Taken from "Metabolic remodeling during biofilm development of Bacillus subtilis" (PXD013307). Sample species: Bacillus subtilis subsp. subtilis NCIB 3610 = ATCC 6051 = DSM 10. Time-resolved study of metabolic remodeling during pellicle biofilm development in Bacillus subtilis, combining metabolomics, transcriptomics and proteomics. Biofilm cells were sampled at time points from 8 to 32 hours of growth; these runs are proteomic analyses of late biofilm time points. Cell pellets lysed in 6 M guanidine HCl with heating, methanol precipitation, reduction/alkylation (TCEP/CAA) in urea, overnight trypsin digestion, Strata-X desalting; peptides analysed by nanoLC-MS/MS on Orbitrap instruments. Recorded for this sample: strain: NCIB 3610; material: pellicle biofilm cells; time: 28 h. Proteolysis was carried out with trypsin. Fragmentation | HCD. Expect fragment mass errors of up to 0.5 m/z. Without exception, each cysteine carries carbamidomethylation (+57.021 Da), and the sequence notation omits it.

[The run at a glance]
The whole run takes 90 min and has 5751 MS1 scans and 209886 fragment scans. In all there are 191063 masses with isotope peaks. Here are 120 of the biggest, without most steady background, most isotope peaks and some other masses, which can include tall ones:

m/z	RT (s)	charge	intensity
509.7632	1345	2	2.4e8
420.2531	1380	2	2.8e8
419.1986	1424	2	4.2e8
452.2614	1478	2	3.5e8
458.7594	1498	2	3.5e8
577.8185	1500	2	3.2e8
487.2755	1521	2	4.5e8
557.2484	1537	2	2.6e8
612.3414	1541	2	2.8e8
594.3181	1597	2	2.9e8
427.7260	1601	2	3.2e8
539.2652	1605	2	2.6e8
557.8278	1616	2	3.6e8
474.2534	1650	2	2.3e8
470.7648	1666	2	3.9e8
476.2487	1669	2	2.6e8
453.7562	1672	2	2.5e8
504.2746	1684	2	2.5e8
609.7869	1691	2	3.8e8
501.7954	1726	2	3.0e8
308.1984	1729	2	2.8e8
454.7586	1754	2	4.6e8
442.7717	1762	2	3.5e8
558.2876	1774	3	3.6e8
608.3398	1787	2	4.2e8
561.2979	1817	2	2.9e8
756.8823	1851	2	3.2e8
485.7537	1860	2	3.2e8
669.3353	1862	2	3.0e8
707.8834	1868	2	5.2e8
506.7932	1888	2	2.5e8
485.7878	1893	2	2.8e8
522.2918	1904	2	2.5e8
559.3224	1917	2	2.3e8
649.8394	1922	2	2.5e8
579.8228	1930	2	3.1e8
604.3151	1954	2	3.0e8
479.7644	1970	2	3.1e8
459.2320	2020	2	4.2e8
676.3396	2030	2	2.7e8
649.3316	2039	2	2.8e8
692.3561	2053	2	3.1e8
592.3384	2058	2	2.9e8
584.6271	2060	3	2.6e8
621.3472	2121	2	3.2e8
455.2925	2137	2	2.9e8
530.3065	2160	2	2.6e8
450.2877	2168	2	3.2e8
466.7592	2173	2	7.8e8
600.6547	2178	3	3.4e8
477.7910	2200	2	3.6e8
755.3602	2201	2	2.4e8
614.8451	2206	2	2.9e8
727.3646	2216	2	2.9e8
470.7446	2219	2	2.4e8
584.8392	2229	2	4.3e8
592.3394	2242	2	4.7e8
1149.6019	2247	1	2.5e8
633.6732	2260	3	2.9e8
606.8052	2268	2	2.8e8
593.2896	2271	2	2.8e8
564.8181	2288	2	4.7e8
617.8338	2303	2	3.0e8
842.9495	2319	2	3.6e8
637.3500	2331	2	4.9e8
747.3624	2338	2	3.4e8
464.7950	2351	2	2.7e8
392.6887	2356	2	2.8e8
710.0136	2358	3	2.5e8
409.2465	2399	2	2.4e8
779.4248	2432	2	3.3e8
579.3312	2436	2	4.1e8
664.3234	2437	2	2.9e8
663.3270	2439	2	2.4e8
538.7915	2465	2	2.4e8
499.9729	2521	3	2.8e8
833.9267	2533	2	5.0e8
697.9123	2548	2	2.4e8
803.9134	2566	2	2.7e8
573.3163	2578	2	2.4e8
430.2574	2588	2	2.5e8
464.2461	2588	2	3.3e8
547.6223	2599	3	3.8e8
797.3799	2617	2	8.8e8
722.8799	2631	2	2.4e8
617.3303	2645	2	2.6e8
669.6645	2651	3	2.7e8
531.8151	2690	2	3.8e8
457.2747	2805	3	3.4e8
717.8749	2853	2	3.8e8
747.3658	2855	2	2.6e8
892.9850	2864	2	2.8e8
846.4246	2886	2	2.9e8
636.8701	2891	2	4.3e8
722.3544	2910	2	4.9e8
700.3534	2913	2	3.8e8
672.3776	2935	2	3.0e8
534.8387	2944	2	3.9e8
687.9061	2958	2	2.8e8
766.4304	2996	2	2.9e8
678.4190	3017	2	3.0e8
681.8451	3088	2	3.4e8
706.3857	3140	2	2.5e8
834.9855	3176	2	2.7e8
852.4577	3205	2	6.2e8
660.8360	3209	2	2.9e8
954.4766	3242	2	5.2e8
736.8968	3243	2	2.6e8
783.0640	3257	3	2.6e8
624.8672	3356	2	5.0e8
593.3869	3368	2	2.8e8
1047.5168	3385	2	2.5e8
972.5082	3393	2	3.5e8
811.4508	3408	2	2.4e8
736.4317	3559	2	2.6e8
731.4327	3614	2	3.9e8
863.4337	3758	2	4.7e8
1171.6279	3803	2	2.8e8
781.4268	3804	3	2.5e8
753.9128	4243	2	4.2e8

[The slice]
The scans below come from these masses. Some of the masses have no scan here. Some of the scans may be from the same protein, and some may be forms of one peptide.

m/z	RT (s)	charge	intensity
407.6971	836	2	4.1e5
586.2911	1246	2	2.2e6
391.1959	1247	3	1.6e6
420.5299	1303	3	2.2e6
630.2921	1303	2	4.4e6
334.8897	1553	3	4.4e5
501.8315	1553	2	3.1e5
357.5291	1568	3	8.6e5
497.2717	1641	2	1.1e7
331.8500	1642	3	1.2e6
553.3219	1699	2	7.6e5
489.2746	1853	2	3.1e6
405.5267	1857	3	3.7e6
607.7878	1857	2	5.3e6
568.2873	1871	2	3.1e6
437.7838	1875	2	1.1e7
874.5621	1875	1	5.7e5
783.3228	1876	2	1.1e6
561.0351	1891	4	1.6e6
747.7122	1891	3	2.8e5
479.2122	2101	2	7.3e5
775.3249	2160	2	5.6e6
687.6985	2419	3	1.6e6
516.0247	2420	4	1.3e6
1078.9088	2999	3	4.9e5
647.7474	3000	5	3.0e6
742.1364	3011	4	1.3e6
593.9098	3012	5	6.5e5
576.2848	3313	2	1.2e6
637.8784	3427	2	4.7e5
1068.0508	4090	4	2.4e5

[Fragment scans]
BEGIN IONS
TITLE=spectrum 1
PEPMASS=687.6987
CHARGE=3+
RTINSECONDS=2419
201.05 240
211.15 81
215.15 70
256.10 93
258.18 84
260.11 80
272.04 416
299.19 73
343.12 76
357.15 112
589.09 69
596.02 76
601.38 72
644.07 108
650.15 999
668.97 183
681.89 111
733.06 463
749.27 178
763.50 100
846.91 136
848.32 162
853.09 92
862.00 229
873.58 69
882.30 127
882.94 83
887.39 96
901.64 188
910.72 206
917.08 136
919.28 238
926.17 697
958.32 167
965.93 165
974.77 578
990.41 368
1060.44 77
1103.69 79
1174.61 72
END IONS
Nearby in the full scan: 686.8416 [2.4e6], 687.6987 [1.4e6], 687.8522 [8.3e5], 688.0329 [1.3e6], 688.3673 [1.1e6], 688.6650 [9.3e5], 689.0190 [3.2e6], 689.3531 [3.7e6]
Fragment annotation:
* 211.15 = b2
* 258.18 = y2-H2O
* 299.19 = b6++
* 596.02 = b15+++
* 650.15 = y16+++
* 733.06 = y11++
* 846.91 = y13++
* 873.58 = y14-H2O++
* 882.30 = y14++
* 917.08 = y15-H2O++
* 926.17 = y15++
* 958.32 = b16++
* 974.77 = y16++
* 1060.44 = b10-NH3
Best candidate: LPSALDNRPLRFEEFEK (probable, 90%)

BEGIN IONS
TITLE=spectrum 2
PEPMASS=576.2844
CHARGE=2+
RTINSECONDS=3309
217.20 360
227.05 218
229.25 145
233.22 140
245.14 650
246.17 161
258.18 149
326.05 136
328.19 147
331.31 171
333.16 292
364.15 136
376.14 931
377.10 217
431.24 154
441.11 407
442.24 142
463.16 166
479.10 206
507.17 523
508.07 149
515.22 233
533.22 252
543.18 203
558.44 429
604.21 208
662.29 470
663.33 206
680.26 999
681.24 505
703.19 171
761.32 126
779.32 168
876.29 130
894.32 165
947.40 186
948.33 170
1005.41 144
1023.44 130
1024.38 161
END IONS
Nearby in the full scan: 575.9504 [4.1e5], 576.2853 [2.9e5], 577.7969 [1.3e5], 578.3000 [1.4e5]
Fragment annotation:
* 217.20 = b2-H2O
* 364.15 = b3
* 604.21 = y5
* 1005.41 = b9
Best candidate: SM[Oxidation]EIAINETK (probable, 90%)

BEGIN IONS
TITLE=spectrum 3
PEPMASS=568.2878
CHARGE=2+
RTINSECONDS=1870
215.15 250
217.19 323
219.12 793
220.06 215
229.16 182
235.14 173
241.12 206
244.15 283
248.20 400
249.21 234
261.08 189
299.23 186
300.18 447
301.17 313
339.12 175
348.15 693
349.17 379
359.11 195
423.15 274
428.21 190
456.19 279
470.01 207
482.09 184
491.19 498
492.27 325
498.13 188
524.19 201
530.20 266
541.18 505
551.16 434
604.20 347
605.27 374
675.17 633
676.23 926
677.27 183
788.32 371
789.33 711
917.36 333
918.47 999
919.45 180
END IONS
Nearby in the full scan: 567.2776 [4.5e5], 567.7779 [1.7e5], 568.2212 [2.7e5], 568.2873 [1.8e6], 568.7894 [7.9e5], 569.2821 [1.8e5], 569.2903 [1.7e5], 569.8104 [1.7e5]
Fragment annotation:
* 219.12 = b2
* 248.20 = y2
* 348.15 = b3
* 359.11 = y3-H2O
* 491.19 = y4
* 604.20 = y5
* 675.17 = y6
* 788.32 = y7
* 917.36 = y8
Best candidate: SMEIAINETK (secure, 99%)

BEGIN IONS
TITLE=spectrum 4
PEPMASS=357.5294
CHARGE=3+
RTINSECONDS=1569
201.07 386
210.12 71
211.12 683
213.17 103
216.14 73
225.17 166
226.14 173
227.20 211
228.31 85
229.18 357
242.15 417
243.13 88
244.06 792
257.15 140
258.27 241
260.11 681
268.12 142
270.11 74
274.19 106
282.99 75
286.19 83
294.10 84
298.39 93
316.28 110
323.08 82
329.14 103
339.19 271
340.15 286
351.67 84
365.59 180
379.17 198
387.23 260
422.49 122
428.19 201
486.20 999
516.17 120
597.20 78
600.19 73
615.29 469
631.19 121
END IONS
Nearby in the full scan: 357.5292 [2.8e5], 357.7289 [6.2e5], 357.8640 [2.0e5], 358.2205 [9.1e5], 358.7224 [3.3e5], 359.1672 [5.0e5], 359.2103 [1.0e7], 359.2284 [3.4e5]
Fragment annotation:
* 210.12 = b2-H2O
* 211.12 = y5+++ or b2-NH3
* 244.06 = y6+++
* 316.28 = y5++
* 323.08 = b3-H2O
* 351.67 = precursor-H2O+++
* 365.59 = y6++
* 379.17 = y3
* 422.49 = y7++
* 516.17 = y4
* 631.19 = y5
Best candidate: QVLVDHGFR (secure, 99%)

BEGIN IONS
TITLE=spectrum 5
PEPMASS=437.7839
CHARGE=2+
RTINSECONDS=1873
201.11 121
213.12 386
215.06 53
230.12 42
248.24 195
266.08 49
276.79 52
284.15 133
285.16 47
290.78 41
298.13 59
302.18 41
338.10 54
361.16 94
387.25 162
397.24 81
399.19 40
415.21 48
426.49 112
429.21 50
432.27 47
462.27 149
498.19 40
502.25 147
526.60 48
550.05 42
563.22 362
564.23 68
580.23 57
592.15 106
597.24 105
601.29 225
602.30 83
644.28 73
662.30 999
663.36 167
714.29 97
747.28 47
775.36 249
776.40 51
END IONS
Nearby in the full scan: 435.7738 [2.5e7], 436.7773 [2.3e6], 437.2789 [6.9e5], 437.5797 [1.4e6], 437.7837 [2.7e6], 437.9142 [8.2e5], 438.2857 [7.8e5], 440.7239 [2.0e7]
Fragment annotation:
* 213.12 = b2
* 230.12 = y2-H2O
* 248.24 = y2
* 284.15 = a3
* 361.16 = y3
* 462.27 = y4
* 563.22 = y5
* 564.23 = y5 iso1
* 644.28 = y6-H2O
* 662.30 = y6
* 663.36 = y6 iso1
* 775.36 = y7
* 776.40 = y7 iso1
Best candidate: VLVTTLTK (secure, 99%)

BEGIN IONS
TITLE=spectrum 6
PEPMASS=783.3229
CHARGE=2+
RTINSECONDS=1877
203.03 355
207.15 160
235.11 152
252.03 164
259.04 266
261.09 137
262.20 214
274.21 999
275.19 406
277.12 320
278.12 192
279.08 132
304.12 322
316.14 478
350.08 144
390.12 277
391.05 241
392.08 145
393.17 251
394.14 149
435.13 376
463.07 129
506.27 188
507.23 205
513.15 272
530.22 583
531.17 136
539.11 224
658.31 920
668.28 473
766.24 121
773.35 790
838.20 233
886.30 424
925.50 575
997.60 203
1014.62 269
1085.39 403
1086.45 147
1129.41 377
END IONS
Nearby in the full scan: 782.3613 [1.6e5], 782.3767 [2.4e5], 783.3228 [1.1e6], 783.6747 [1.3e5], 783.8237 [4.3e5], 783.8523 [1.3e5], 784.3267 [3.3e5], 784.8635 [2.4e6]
Fragment annotation:
* 259.04 = b2-H2O
* 262.20 = y2
* 277.12 = b2
* 316.14 = b3-H2O
* 463.07 = b4-H2O
* 539.11 = y4
* 668.28 = y5
* 838.20 = y7
* 925.50 = y8
* 1085.39 = y9
* 1086.45 = y9 iso1
Best candidate: EM[Oxidation]GFCSGIENYSR (secure, 99%)

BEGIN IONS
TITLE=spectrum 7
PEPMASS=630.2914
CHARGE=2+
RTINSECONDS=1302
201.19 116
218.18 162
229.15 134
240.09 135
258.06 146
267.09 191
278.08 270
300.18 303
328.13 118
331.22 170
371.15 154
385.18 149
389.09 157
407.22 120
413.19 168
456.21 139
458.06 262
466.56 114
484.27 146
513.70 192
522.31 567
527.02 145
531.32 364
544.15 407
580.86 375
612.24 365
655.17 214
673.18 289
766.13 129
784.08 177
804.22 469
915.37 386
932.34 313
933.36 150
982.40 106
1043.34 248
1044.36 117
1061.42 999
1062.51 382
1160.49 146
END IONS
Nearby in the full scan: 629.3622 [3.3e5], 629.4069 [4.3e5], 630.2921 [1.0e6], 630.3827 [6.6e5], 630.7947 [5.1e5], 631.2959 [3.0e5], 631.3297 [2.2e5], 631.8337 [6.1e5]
Fragment annotation:
* 278.08 = y2
* 300.18 = a3
* 328.13 = b3
* 389.09 = y3-H2O
* 407.22 = y3
* 456.21 = b4
* 466.56 = y7++
* 522.31 = y8-H2O++
* 531.32 = y8++
* 544.15 = y4
* 580.86 = y9++
* 655.17 = y5-H2O
* 673.18 = y5
* 804.22 = y6
* 932.34 = y7
* 933.36 = y7 iso1
* 982.40 = b8
* 1043.34 = y8-H2O
* 1061.42 = y8
* 1062.51 = y8 iso1
* 1160.49 = y9
Best candidate: VVEQMEHEMK (secure, 99%)

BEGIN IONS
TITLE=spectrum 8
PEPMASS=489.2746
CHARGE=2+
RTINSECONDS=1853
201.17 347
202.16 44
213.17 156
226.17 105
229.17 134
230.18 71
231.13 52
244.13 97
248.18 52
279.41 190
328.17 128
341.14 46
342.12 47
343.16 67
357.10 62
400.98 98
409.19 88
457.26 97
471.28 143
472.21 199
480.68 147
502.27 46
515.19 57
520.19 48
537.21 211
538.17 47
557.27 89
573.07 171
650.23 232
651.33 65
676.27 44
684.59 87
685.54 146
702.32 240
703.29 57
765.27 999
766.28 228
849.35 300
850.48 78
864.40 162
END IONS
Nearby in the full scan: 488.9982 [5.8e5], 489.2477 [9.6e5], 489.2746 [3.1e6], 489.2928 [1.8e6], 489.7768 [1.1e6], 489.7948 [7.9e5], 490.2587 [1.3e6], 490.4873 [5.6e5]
Fragment annotation:
* 213.17 = b2
* 229.17 = y2-NH3
* 328.17 = b3
* 409.19 = y3
* 520.19 = y4-NH3
* 537.21 = y4
* 538.17 = y4 iso1
* 650.23 = y5
* 651.33 = y5 iso1
* 765.27 = y6
* 766.28 = y6 iso1
* 864.40 = y7
Best candidate: LVDIQYAR (probable, 95%)

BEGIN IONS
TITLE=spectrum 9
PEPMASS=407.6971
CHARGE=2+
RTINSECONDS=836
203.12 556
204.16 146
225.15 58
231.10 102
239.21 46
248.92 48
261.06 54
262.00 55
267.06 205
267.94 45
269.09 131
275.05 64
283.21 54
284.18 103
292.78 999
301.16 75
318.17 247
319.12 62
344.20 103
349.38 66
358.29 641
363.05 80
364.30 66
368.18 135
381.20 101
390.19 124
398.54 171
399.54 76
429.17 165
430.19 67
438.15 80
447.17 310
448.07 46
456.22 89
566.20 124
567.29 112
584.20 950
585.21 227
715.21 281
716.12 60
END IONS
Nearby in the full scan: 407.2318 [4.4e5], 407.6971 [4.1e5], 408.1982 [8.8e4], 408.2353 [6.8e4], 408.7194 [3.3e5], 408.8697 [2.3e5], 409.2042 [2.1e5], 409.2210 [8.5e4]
Fragment annotation:
* 203.12 = a2
* 204.16 = y2
* 231.10 = b2
* 292.78 = y5++
* 301.16 = y3-NH3
* 318.17 = y3
* 358.29 = y6++
* 368.18 = b3
* 398.54 = precursor-H2O++
* 429.17 = y4-H2O
* 447.17 = y4
* 448.07 = y4 iso1
* 584.20 = y5
* 585.21 = y5 iso1
* 715.21 = y6
* 716.12 = y6 iso1
Best candidate: VMHENGK (secure, 99%)

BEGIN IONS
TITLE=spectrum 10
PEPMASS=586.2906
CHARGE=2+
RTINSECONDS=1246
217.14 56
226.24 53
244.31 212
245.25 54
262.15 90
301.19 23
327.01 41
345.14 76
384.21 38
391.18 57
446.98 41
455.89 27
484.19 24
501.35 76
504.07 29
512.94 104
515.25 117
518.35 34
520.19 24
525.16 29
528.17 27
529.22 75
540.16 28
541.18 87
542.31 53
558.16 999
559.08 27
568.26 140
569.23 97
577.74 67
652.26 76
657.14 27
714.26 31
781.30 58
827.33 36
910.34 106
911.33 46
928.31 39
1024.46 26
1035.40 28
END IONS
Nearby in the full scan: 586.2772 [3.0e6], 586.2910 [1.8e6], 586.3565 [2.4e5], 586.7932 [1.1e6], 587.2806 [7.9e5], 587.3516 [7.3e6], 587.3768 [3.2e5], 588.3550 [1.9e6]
Fragment annotation:
* 244.31 = y2
* 262.15 = b2
* 345.14 = y3
* 512.94 = y9++
* 515.25 = y5
* 520.19 = b4
* 652.26 = y6
* 657.14 = b5
* 714.26 = b6
* 781.30 = y7
* 827.33 = b7
* 910.34 = y8 or b8-H2O
* 928.31 = b8
* 1024.46 = y9
Best candidate: FNEEHGITPK (secure, 99%)

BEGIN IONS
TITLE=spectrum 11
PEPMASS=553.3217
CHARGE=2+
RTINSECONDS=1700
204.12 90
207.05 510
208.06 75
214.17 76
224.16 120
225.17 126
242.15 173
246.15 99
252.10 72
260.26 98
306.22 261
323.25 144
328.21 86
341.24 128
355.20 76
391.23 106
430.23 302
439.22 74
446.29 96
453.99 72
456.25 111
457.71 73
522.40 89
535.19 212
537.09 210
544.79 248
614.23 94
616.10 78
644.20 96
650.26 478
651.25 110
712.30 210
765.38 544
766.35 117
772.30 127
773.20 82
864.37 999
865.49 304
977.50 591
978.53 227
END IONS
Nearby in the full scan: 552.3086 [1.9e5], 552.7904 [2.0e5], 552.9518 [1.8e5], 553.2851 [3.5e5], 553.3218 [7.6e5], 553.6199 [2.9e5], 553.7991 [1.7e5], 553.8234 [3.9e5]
Against scan 8, this peptide measures about 128.09 Da heavier. Shared peaks include that scan's y5, y6 and y7. Moved by the same mass: that scan's b2 to 341.24 (b3 here), b3 to 456.25 (b4 here).
Fragment annotation:
* 214.17 = a2
* 224.16 = b2-H2O
* 225.17 = b2-NH3
* 242.15 = b2
* 246.15 = y2
* 323.25 = b3-H2O
* 341.24 = b3
* 391.23 = y3-H2O
* 439.22 = b4-NH3
* 456.25 = b4
* 650.26 = y5
* 651.25 = y5 iso1
* 765.38 = y6
* 766.35 = y6 iso1
* 864.37 = y7
* 865.49 = y7 iso1
* 977.50 = y8
* 978.53 = y8 iso1
Best candidate: KLVDIQYAR (secure, 99%)

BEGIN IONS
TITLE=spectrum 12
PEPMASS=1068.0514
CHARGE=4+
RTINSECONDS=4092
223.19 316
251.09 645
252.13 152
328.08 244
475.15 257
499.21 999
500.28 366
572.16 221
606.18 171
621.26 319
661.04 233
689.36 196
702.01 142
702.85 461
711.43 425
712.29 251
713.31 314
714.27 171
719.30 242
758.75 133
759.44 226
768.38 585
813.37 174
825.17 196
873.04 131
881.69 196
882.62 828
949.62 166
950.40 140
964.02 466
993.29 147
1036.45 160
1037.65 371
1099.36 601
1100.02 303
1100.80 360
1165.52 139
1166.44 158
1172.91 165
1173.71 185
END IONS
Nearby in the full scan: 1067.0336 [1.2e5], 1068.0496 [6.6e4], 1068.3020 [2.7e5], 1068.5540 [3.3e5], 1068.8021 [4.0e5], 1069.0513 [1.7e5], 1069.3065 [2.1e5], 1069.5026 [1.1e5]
Fragment annotation:
* 223.19 = a2
* 251.09 = b2
* 475.15 = y8++
* 499.21 = y4
* 500.28 = y4 iso1
* 621.26 = b5
* 661.04 = b12++
* 711.43 = b13++
* 713.31 = y6
* 714.27 = y6 iso1
* 768.38 = b14++
* 949.62 = y8
* 993.29 = y17++
* 1036.45 = y9
* 1099.36 = y19++
* 1165.52 = y10
* 1172.91 = y20++
Best candidate: HLTLRPPGSTPYTLLDYFPDDFMIVVDESHVTIPQVR (probable, 90%)

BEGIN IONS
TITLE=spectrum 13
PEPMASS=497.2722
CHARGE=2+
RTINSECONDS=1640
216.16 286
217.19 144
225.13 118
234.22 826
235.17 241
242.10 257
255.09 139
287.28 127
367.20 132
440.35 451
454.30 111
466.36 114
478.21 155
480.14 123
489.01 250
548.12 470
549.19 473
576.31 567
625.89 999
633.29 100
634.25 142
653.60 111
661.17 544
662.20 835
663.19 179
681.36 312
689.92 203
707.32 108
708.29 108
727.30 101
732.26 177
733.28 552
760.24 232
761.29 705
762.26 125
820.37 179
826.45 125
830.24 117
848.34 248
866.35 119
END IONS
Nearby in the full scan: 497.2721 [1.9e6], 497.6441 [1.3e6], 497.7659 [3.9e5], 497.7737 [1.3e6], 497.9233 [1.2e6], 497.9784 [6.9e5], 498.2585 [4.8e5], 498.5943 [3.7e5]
Fragment annotation:
* 234.22 = y2
* 255.09 = b2-NH3
* 548.12 = b4
* 661.17 = b5
* 760.24 = b6
* 830.24 = b7-NH3
Best candidate: DRFELVSK (probable, 90%)

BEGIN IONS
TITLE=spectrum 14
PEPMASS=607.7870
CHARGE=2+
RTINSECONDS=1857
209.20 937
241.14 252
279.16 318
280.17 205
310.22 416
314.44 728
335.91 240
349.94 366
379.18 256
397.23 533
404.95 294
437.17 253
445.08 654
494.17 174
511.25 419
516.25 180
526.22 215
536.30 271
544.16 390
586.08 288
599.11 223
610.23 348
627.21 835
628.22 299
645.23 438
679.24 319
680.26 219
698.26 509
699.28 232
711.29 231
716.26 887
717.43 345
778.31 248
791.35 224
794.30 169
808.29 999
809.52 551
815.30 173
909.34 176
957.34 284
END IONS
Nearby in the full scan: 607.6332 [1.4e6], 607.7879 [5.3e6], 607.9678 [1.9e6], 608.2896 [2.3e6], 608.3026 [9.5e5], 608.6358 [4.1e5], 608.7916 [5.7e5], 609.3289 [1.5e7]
Fragment annotation:
* 241.14 = b2-NH3
* 437.17 = y3
* 536.30 = b4
* 679.24 = y5
* 778.31 = b6
* 794.30 = y6
* 909.34 = b7
* 957.34 = y7
Best candidate: TRYDLEMMR (secure, 99%)

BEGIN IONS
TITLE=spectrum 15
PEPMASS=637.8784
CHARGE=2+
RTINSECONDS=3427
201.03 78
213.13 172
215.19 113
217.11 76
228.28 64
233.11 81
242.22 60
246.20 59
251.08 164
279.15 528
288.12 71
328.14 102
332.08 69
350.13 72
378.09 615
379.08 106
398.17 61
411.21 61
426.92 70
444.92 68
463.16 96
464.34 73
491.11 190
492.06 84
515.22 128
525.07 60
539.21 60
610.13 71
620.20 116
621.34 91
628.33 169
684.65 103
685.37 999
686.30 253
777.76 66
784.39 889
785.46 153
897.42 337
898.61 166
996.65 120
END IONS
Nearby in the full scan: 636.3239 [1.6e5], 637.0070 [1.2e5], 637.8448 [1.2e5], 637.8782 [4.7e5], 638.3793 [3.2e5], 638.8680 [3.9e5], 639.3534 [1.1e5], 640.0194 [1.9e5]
Fragment annotation:
* 251.08 = a2
* 279.15 = b2
* 288.12 = y2
* 350.13 = a3
* 378.09 = b3
* 379.08 = b3 iso1
* 463.16 = a4
* 491.11 = b4
* 492.06 = b4 iso1
* 515.22 = y4
* 628.33 = y5
* 685.37 = y6
* 686.30 = y6 iso1
* 784.39 = y7
* 785.46 = y7 iso1
* 897.42 = y8
* 898.61 = y8 iso1
* 996.65 = y9
Best candidate: YDVLVGINLLR (secure, 99%)

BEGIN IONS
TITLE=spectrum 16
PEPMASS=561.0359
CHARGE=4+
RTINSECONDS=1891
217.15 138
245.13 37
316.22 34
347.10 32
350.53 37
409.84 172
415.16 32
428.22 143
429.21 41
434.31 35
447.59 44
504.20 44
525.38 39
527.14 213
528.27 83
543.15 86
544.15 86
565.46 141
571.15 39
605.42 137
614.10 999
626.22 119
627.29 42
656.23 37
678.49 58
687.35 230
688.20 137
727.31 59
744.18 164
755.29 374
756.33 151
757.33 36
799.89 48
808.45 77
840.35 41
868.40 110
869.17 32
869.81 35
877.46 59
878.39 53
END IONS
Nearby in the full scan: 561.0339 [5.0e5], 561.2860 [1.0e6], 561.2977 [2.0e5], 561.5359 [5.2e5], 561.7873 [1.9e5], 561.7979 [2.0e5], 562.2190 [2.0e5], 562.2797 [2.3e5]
Fragment annotation:
* 350.53 = y5++
* 428.22 = b4
* 429.21 = b4 iso1
* 527.14 = b5
* 528.27 = b5 iso1
* 565.46 = y9++
* 571.15 = y4
* 605.42 = y15+++ or y10-NH3++
* 614.10 = y10++
* 626.22 = b6
* 627.29 = b6 iso1
* 687.35 = y11++
* 727.31 = a7
* 744.18 = y12++
* 755.29 = b7
* 756.33 = b7 iso1
* 808.45 = y13++
* 840.35 = a8
* 868.40 = b8
Best candidate: VRGDVVEIFPASRDEHCVR (secure, 99%)

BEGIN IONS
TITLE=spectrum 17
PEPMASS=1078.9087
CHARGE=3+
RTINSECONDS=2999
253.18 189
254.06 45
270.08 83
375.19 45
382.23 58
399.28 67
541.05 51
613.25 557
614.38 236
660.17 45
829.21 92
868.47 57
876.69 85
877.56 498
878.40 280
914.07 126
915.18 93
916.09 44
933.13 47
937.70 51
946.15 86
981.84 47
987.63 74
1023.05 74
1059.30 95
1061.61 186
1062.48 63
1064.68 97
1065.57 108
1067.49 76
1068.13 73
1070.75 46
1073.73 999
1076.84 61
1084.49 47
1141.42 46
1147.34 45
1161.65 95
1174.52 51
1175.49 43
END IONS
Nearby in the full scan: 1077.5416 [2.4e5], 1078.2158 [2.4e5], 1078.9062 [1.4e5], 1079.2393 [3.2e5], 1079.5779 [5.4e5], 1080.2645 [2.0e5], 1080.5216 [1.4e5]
Fragment annotation:
* 253.18 = b2-NH3
* 270.08 = b2
* 375.19 = y3
* 382.23 = b3-NH3
* 613.25 = b5
* 614.38 = b5 iso1
* 877.56 = b16++
* 946.15 = b17++
* 1061.61 = y9
* 1062.48 = y9 iso1
* 1084.49 = b10
* 1174.52 = y10
* 1175.49 = y10 iso1
Best candidate: IREVDALTGEILGDRDHVAIFPASHFVTR (probable, 90%)

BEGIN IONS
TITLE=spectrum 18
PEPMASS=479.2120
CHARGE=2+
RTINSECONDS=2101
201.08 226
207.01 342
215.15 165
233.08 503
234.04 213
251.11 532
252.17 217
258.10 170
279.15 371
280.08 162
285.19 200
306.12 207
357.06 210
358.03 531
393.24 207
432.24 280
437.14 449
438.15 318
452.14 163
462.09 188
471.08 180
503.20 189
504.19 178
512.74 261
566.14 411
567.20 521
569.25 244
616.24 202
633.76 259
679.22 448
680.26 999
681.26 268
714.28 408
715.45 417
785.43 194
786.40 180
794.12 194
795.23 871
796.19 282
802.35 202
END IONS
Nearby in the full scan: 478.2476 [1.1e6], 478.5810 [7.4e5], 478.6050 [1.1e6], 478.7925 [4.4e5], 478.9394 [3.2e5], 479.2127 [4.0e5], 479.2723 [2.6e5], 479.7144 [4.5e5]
Against scan 14, this peptide measures about 257.15 Da lighter. Recurring here: scan 14's y3, y5 and y6. Shifted by that mass: scan 14's b4 to 279.15 (b2 here).
Fragment annotation:
* 251.11 = a2
* 279.15 = b2
* 306.12 = y2
* 437.14 = y3
* 503.20 = b4-H2O
* 566.14 = y4
* 679.22 = y5
* 794.12 = y6
Best candidate: YDLEMMR (secure, 99%)

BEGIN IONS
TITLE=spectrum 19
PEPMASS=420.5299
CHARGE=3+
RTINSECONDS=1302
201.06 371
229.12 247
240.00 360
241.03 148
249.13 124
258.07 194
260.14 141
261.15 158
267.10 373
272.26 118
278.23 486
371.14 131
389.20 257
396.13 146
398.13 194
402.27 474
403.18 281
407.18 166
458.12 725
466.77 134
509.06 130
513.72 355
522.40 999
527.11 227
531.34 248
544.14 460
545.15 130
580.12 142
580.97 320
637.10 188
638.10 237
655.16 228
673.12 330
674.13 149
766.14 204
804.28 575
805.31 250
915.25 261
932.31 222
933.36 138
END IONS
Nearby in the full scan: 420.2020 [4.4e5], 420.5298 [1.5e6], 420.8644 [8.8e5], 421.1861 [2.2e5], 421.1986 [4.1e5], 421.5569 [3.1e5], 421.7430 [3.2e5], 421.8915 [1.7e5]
Same neutral mass as scan 7, at another charge and at about the same time. Recurring here: scan 7's y3, y4, y5, y6, y7, y7++, y8++ and y9++.
Fragment annotation:
* 260.14 = y2-H2O
* 261.15 = y2-NH3
* 278.23 = y2
* 389.20 = y3-H2O
* 407.18 = y3
* 466.77 = y7++
* 527.11 = y4-NH3
* 531.34 = y8++
* 544.14 = y4
* 545.15 = y4 iso1
* 580.97 = y9++
* 673.12 = y5
* 674.13 = y5 iso1
* 804.28 = y6
* 805.31 = y6 iso1
* 932.31 = y7
* 933.36 = y7 iso1
Best candidate: VVEQMEHEMK (secure, 99%)

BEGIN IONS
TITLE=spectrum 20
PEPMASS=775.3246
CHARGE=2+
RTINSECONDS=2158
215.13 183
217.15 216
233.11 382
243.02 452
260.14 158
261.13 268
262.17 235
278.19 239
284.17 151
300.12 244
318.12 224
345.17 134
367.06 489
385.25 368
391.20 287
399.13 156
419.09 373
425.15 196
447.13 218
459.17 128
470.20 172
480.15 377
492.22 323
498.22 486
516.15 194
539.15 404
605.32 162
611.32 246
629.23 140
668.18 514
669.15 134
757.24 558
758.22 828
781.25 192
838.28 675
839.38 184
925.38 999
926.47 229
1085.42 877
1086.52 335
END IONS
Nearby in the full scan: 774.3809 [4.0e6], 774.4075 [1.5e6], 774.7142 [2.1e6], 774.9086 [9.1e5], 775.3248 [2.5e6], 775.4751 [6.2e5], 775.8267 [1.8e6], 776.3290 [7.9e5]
Relative to scan 6, the neutral mass is about 16.00 Da lighter. Recurring here: scan 6's y4, y5, y7, y8 and y9. Moved by the same mass: that scan's b2 to 261.13.
Fragment annotation:
* 233.11 = a2
* 243.02 = b2-H2O
* 261.13 = b2
* 300.12 = b3-H2O
* 318.12 = b3
* 391.20 = y6++
* 425.15 = y3
* 447.13 = b4-H2O
* 539.15 = y4
* 668.18 = y5
* 669.15 = y5 iso1
* 781.25 = y6
* 838.28 = y7
* 839.38 = y7 iso1
* 925.38 = y8
* 926.47 = y8 iso1
* 1085.42 = y9
* 1086.52 = y9 iso1
Best candidate: EMGFCSGIENYSR (secure, 99%)

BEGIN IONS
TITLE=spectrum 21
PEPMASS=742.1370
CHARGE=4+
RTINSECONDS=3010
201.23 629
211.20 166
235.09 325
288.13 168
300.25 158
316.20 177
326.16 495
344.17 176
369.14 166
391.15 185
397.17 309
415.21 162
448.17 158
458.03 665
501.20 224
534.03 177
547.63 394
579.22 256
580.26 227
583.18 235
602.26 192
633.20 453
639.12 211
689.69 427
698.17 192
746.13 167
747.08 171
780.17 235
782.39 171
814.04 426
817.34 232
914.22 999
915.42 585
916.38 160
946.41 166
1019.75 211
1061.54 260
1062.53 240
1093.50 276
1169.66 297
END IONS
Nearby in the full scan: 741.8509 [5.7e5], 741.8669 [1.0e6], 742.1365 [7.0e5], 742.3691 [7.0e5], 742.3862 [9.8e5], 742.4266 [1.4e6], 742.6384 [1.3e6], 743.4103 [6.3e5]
Fragment annotation:
* 201.23 = a2
* 316.20 = a3
* 326.16 = b3-H2O
* 344.17 = b3
* 397.17 = b4-H2O
* 415.21 = b4
* 458.03 = y8++
* 746.13 = y6
* 817.34 = y7
* 914.22 = y8
* 946.41 = y26+++
* 1019.75 = y18++
* 1061.54 = y9
Best candidate: EVDALTGEILGDRDHVAIFPASHFVTR (probable, 90%)

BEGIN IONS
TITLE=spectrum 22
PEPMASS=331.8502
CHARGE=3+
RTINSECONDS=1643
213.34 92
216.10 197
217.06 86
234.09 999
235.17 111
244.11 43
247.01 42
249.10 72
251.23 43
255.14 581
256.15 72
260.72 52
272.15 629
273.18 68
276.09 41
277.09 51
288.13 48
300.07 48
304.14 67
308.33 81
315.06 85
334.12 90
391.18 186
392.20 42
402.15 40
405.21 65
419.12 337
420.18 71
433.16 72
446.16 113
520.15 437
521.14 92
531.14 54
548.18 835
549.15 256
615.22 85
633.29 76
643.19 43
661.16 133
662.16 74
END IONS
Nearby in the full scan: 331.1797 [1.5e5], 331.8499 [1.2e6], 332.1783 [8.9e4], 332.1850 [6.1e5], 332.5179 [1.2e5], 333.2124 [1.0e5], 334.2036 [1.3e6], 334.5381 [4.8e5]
The same neutral mass as scan 13, in a different charge state and at about the same time. Shared peaks include scan 13's b4, b5 and y2.
Fragment annotation:
* 216.10 = y2-H2O
* 234.09 = y2
* 244.11 = a2
* 272.15 = b2
* 288.13 = y5++
* 315.06 = y3-H2O
* 391.18 = a3
* 402.15 = b3-NH3
* 419.12 = b3
* 420.18 = b3 iso1
* 446.16 = y4
* 531.14 = b4-NH3
* 548.18 = b4
* 549.15 = b4 iso1
* 661.16 = b5
* 662.16 = b5 iso1
Best candidate: DRFELVSK (secure, 98%)

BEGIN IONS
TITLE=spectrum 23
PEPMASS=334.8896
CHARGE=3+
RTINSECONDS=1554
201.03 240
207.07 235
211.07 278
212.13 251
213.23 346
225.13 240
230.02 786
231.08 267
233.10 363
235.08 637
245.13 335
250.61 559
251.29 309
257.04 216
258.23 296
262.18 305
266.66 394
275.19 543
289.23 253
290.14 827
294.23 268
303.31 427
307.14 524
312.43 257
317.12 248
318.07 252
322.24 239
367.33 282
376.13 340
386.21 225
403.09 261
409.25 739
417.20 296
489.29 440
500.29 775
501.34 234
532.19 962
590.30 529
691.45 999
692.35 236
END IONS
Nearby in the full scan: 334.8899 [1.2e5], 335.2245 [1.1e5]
Compared with scan 5, this peptide measures about 128.09 Da heavier. Recurring here: scan 5's b2. Moved by the same mass: that scan's y2 to 376.13 (y3 here), y3 to 489.29 (y4 here), y4 to 590.30 (y5 here), y5 to 691.45 (y6 here).
Fragment annotation:
* 207.07 = b4++
* 213.23 = b2
* 245.13 = y4++
* 275.19 = y2
* 294.23 = b3-H2O
* 376.13 = y3
* 489.29 = y4
* 590.30 = y5
* 691.45 = y6
* 692.35 = y6 iso1
Best candidate: VLVTTLTKK (probable, 90%)

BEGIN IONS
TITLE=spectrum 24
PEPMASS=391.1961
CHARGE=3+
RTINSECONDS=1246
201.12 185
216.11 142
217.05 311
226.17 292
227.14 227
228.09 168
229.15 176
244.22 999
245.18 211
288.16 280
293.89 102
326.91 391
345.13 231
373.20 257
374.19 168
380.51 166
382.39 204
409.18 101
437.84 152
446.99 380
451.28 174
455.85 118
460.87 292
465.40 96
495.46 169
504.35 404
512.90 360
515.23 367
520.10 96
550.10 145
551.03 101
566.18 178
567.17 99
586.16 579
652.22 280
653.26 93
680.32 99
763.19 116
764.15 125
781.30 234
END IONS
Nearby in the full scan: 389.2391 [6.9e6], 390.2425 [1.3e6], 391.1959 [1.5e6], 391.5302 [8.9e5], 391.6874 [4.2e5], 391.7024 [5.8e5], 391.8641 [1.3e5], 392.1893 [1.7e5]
Same neutral mass as scan 10, in a different charge state and at about the same time. The peaks in common include scan 10's b4, y2, y3, y5, y6, y7 and y9++.
Fragment annotation:
* 244.22 = y2
* 326.91 = y6++
* 345.13 = y3
* 455.85 = y8++ or b8-H2O++
* 512.90 = y9++
* 515.23 = y5
* 520.10 = b4
* 652.22 = y6
* 653.26 = y6 iso1
* 781.30 = y7
Best candidate: FNEEHGITPK (secure, 99%)

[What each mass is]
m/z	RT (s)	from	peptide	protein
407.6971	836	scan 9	VMHENGK	uvrB
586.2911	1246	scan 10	FNEEHGITPK	uvrB
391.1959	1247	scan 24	FNEEHGITPK	uvrB
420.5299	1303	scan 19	VVEQMEHEMK	uvrB
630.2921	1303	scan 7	VVEQMEHEMK	uvrB
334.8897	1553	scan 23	VLVTTLTKK	uvrB
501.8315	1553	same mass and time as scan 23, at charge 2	VLVTTLTKK	uvrB
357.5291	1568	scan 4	QVLVDHGFR	uvrB
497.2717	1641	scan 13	DRFELVSK	uvrB
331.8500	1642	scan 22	DRFELVSK	uvrB
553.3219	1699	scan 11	KLVDIQYAR	uvrB
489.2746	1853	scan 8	LVDIQYAR	uvrB
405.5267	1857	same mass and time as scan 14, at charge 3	TRYDLEMMR	uvrB
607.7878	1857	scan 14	TRYDLEMMR	uvrB
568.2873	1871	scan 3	SMEIAINETK	uvrB
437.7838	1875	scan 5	VLVTTLTK	uvrB
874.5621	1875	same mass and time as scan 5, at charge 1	VLVTTLTK	uvrB
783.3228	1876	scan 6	EM[Oxidation]GFCSGIENYSR	uvrB
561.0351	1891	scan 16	VRGDVVEIFPASRDEHCVR	uvrB
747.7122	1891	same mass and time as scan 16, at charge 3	VRGDVVEIFPASRDEHCVR	uvrB
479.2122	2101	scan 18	YDLEMMR	uvrB
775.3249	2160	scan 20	EMGFCSGIENYSR	uvrB
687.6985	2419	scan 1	LPSALDNRPLRFEEFEK	uvrB
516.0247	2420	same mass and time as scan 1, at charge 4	LPSALDNRPLRFEEFEK	uvrB
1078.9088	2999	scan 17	IREVDALTGEILGDRDHVAIFPASHFVTR	uvrB
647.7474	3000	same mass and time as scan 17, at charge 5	IREVDALTGEILGDRDHVAIFPASHFVTR	uvrB
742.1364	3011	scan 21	EVDALTGEILGDRDHVAIFPASHFVTR	uvrB
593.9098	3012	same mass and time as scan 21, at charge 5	EVDALTGEILGDRDHVAIFPASHFVTR	uvrB
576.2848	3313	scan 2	SM[Oxidation]EIAINETK	uvrB
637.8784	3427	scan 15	YDVLVGINLLR	uvrB
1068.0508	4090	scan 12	HLTLRPPGSTPYTLLDYFPDDFMIVVDESHVTIPQVR	uvrB

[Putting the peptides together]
- Scans 1, 2, 3, 4, 5, 6, 7, 8, 9, 10, 11, 12, 13, 14, 15, 16, 17, 18, 19, 20, 21, 22, 23 and 24: 19 peptides of UvrABC system protein B (uvrB, P37954). These scans cover residues 3-10, 175-183, 195-213, 224-252, 273-279, 290-348, 359-384, 448-456, 496-506, 559-568, 577-586 and 627-636 of its 661 residues.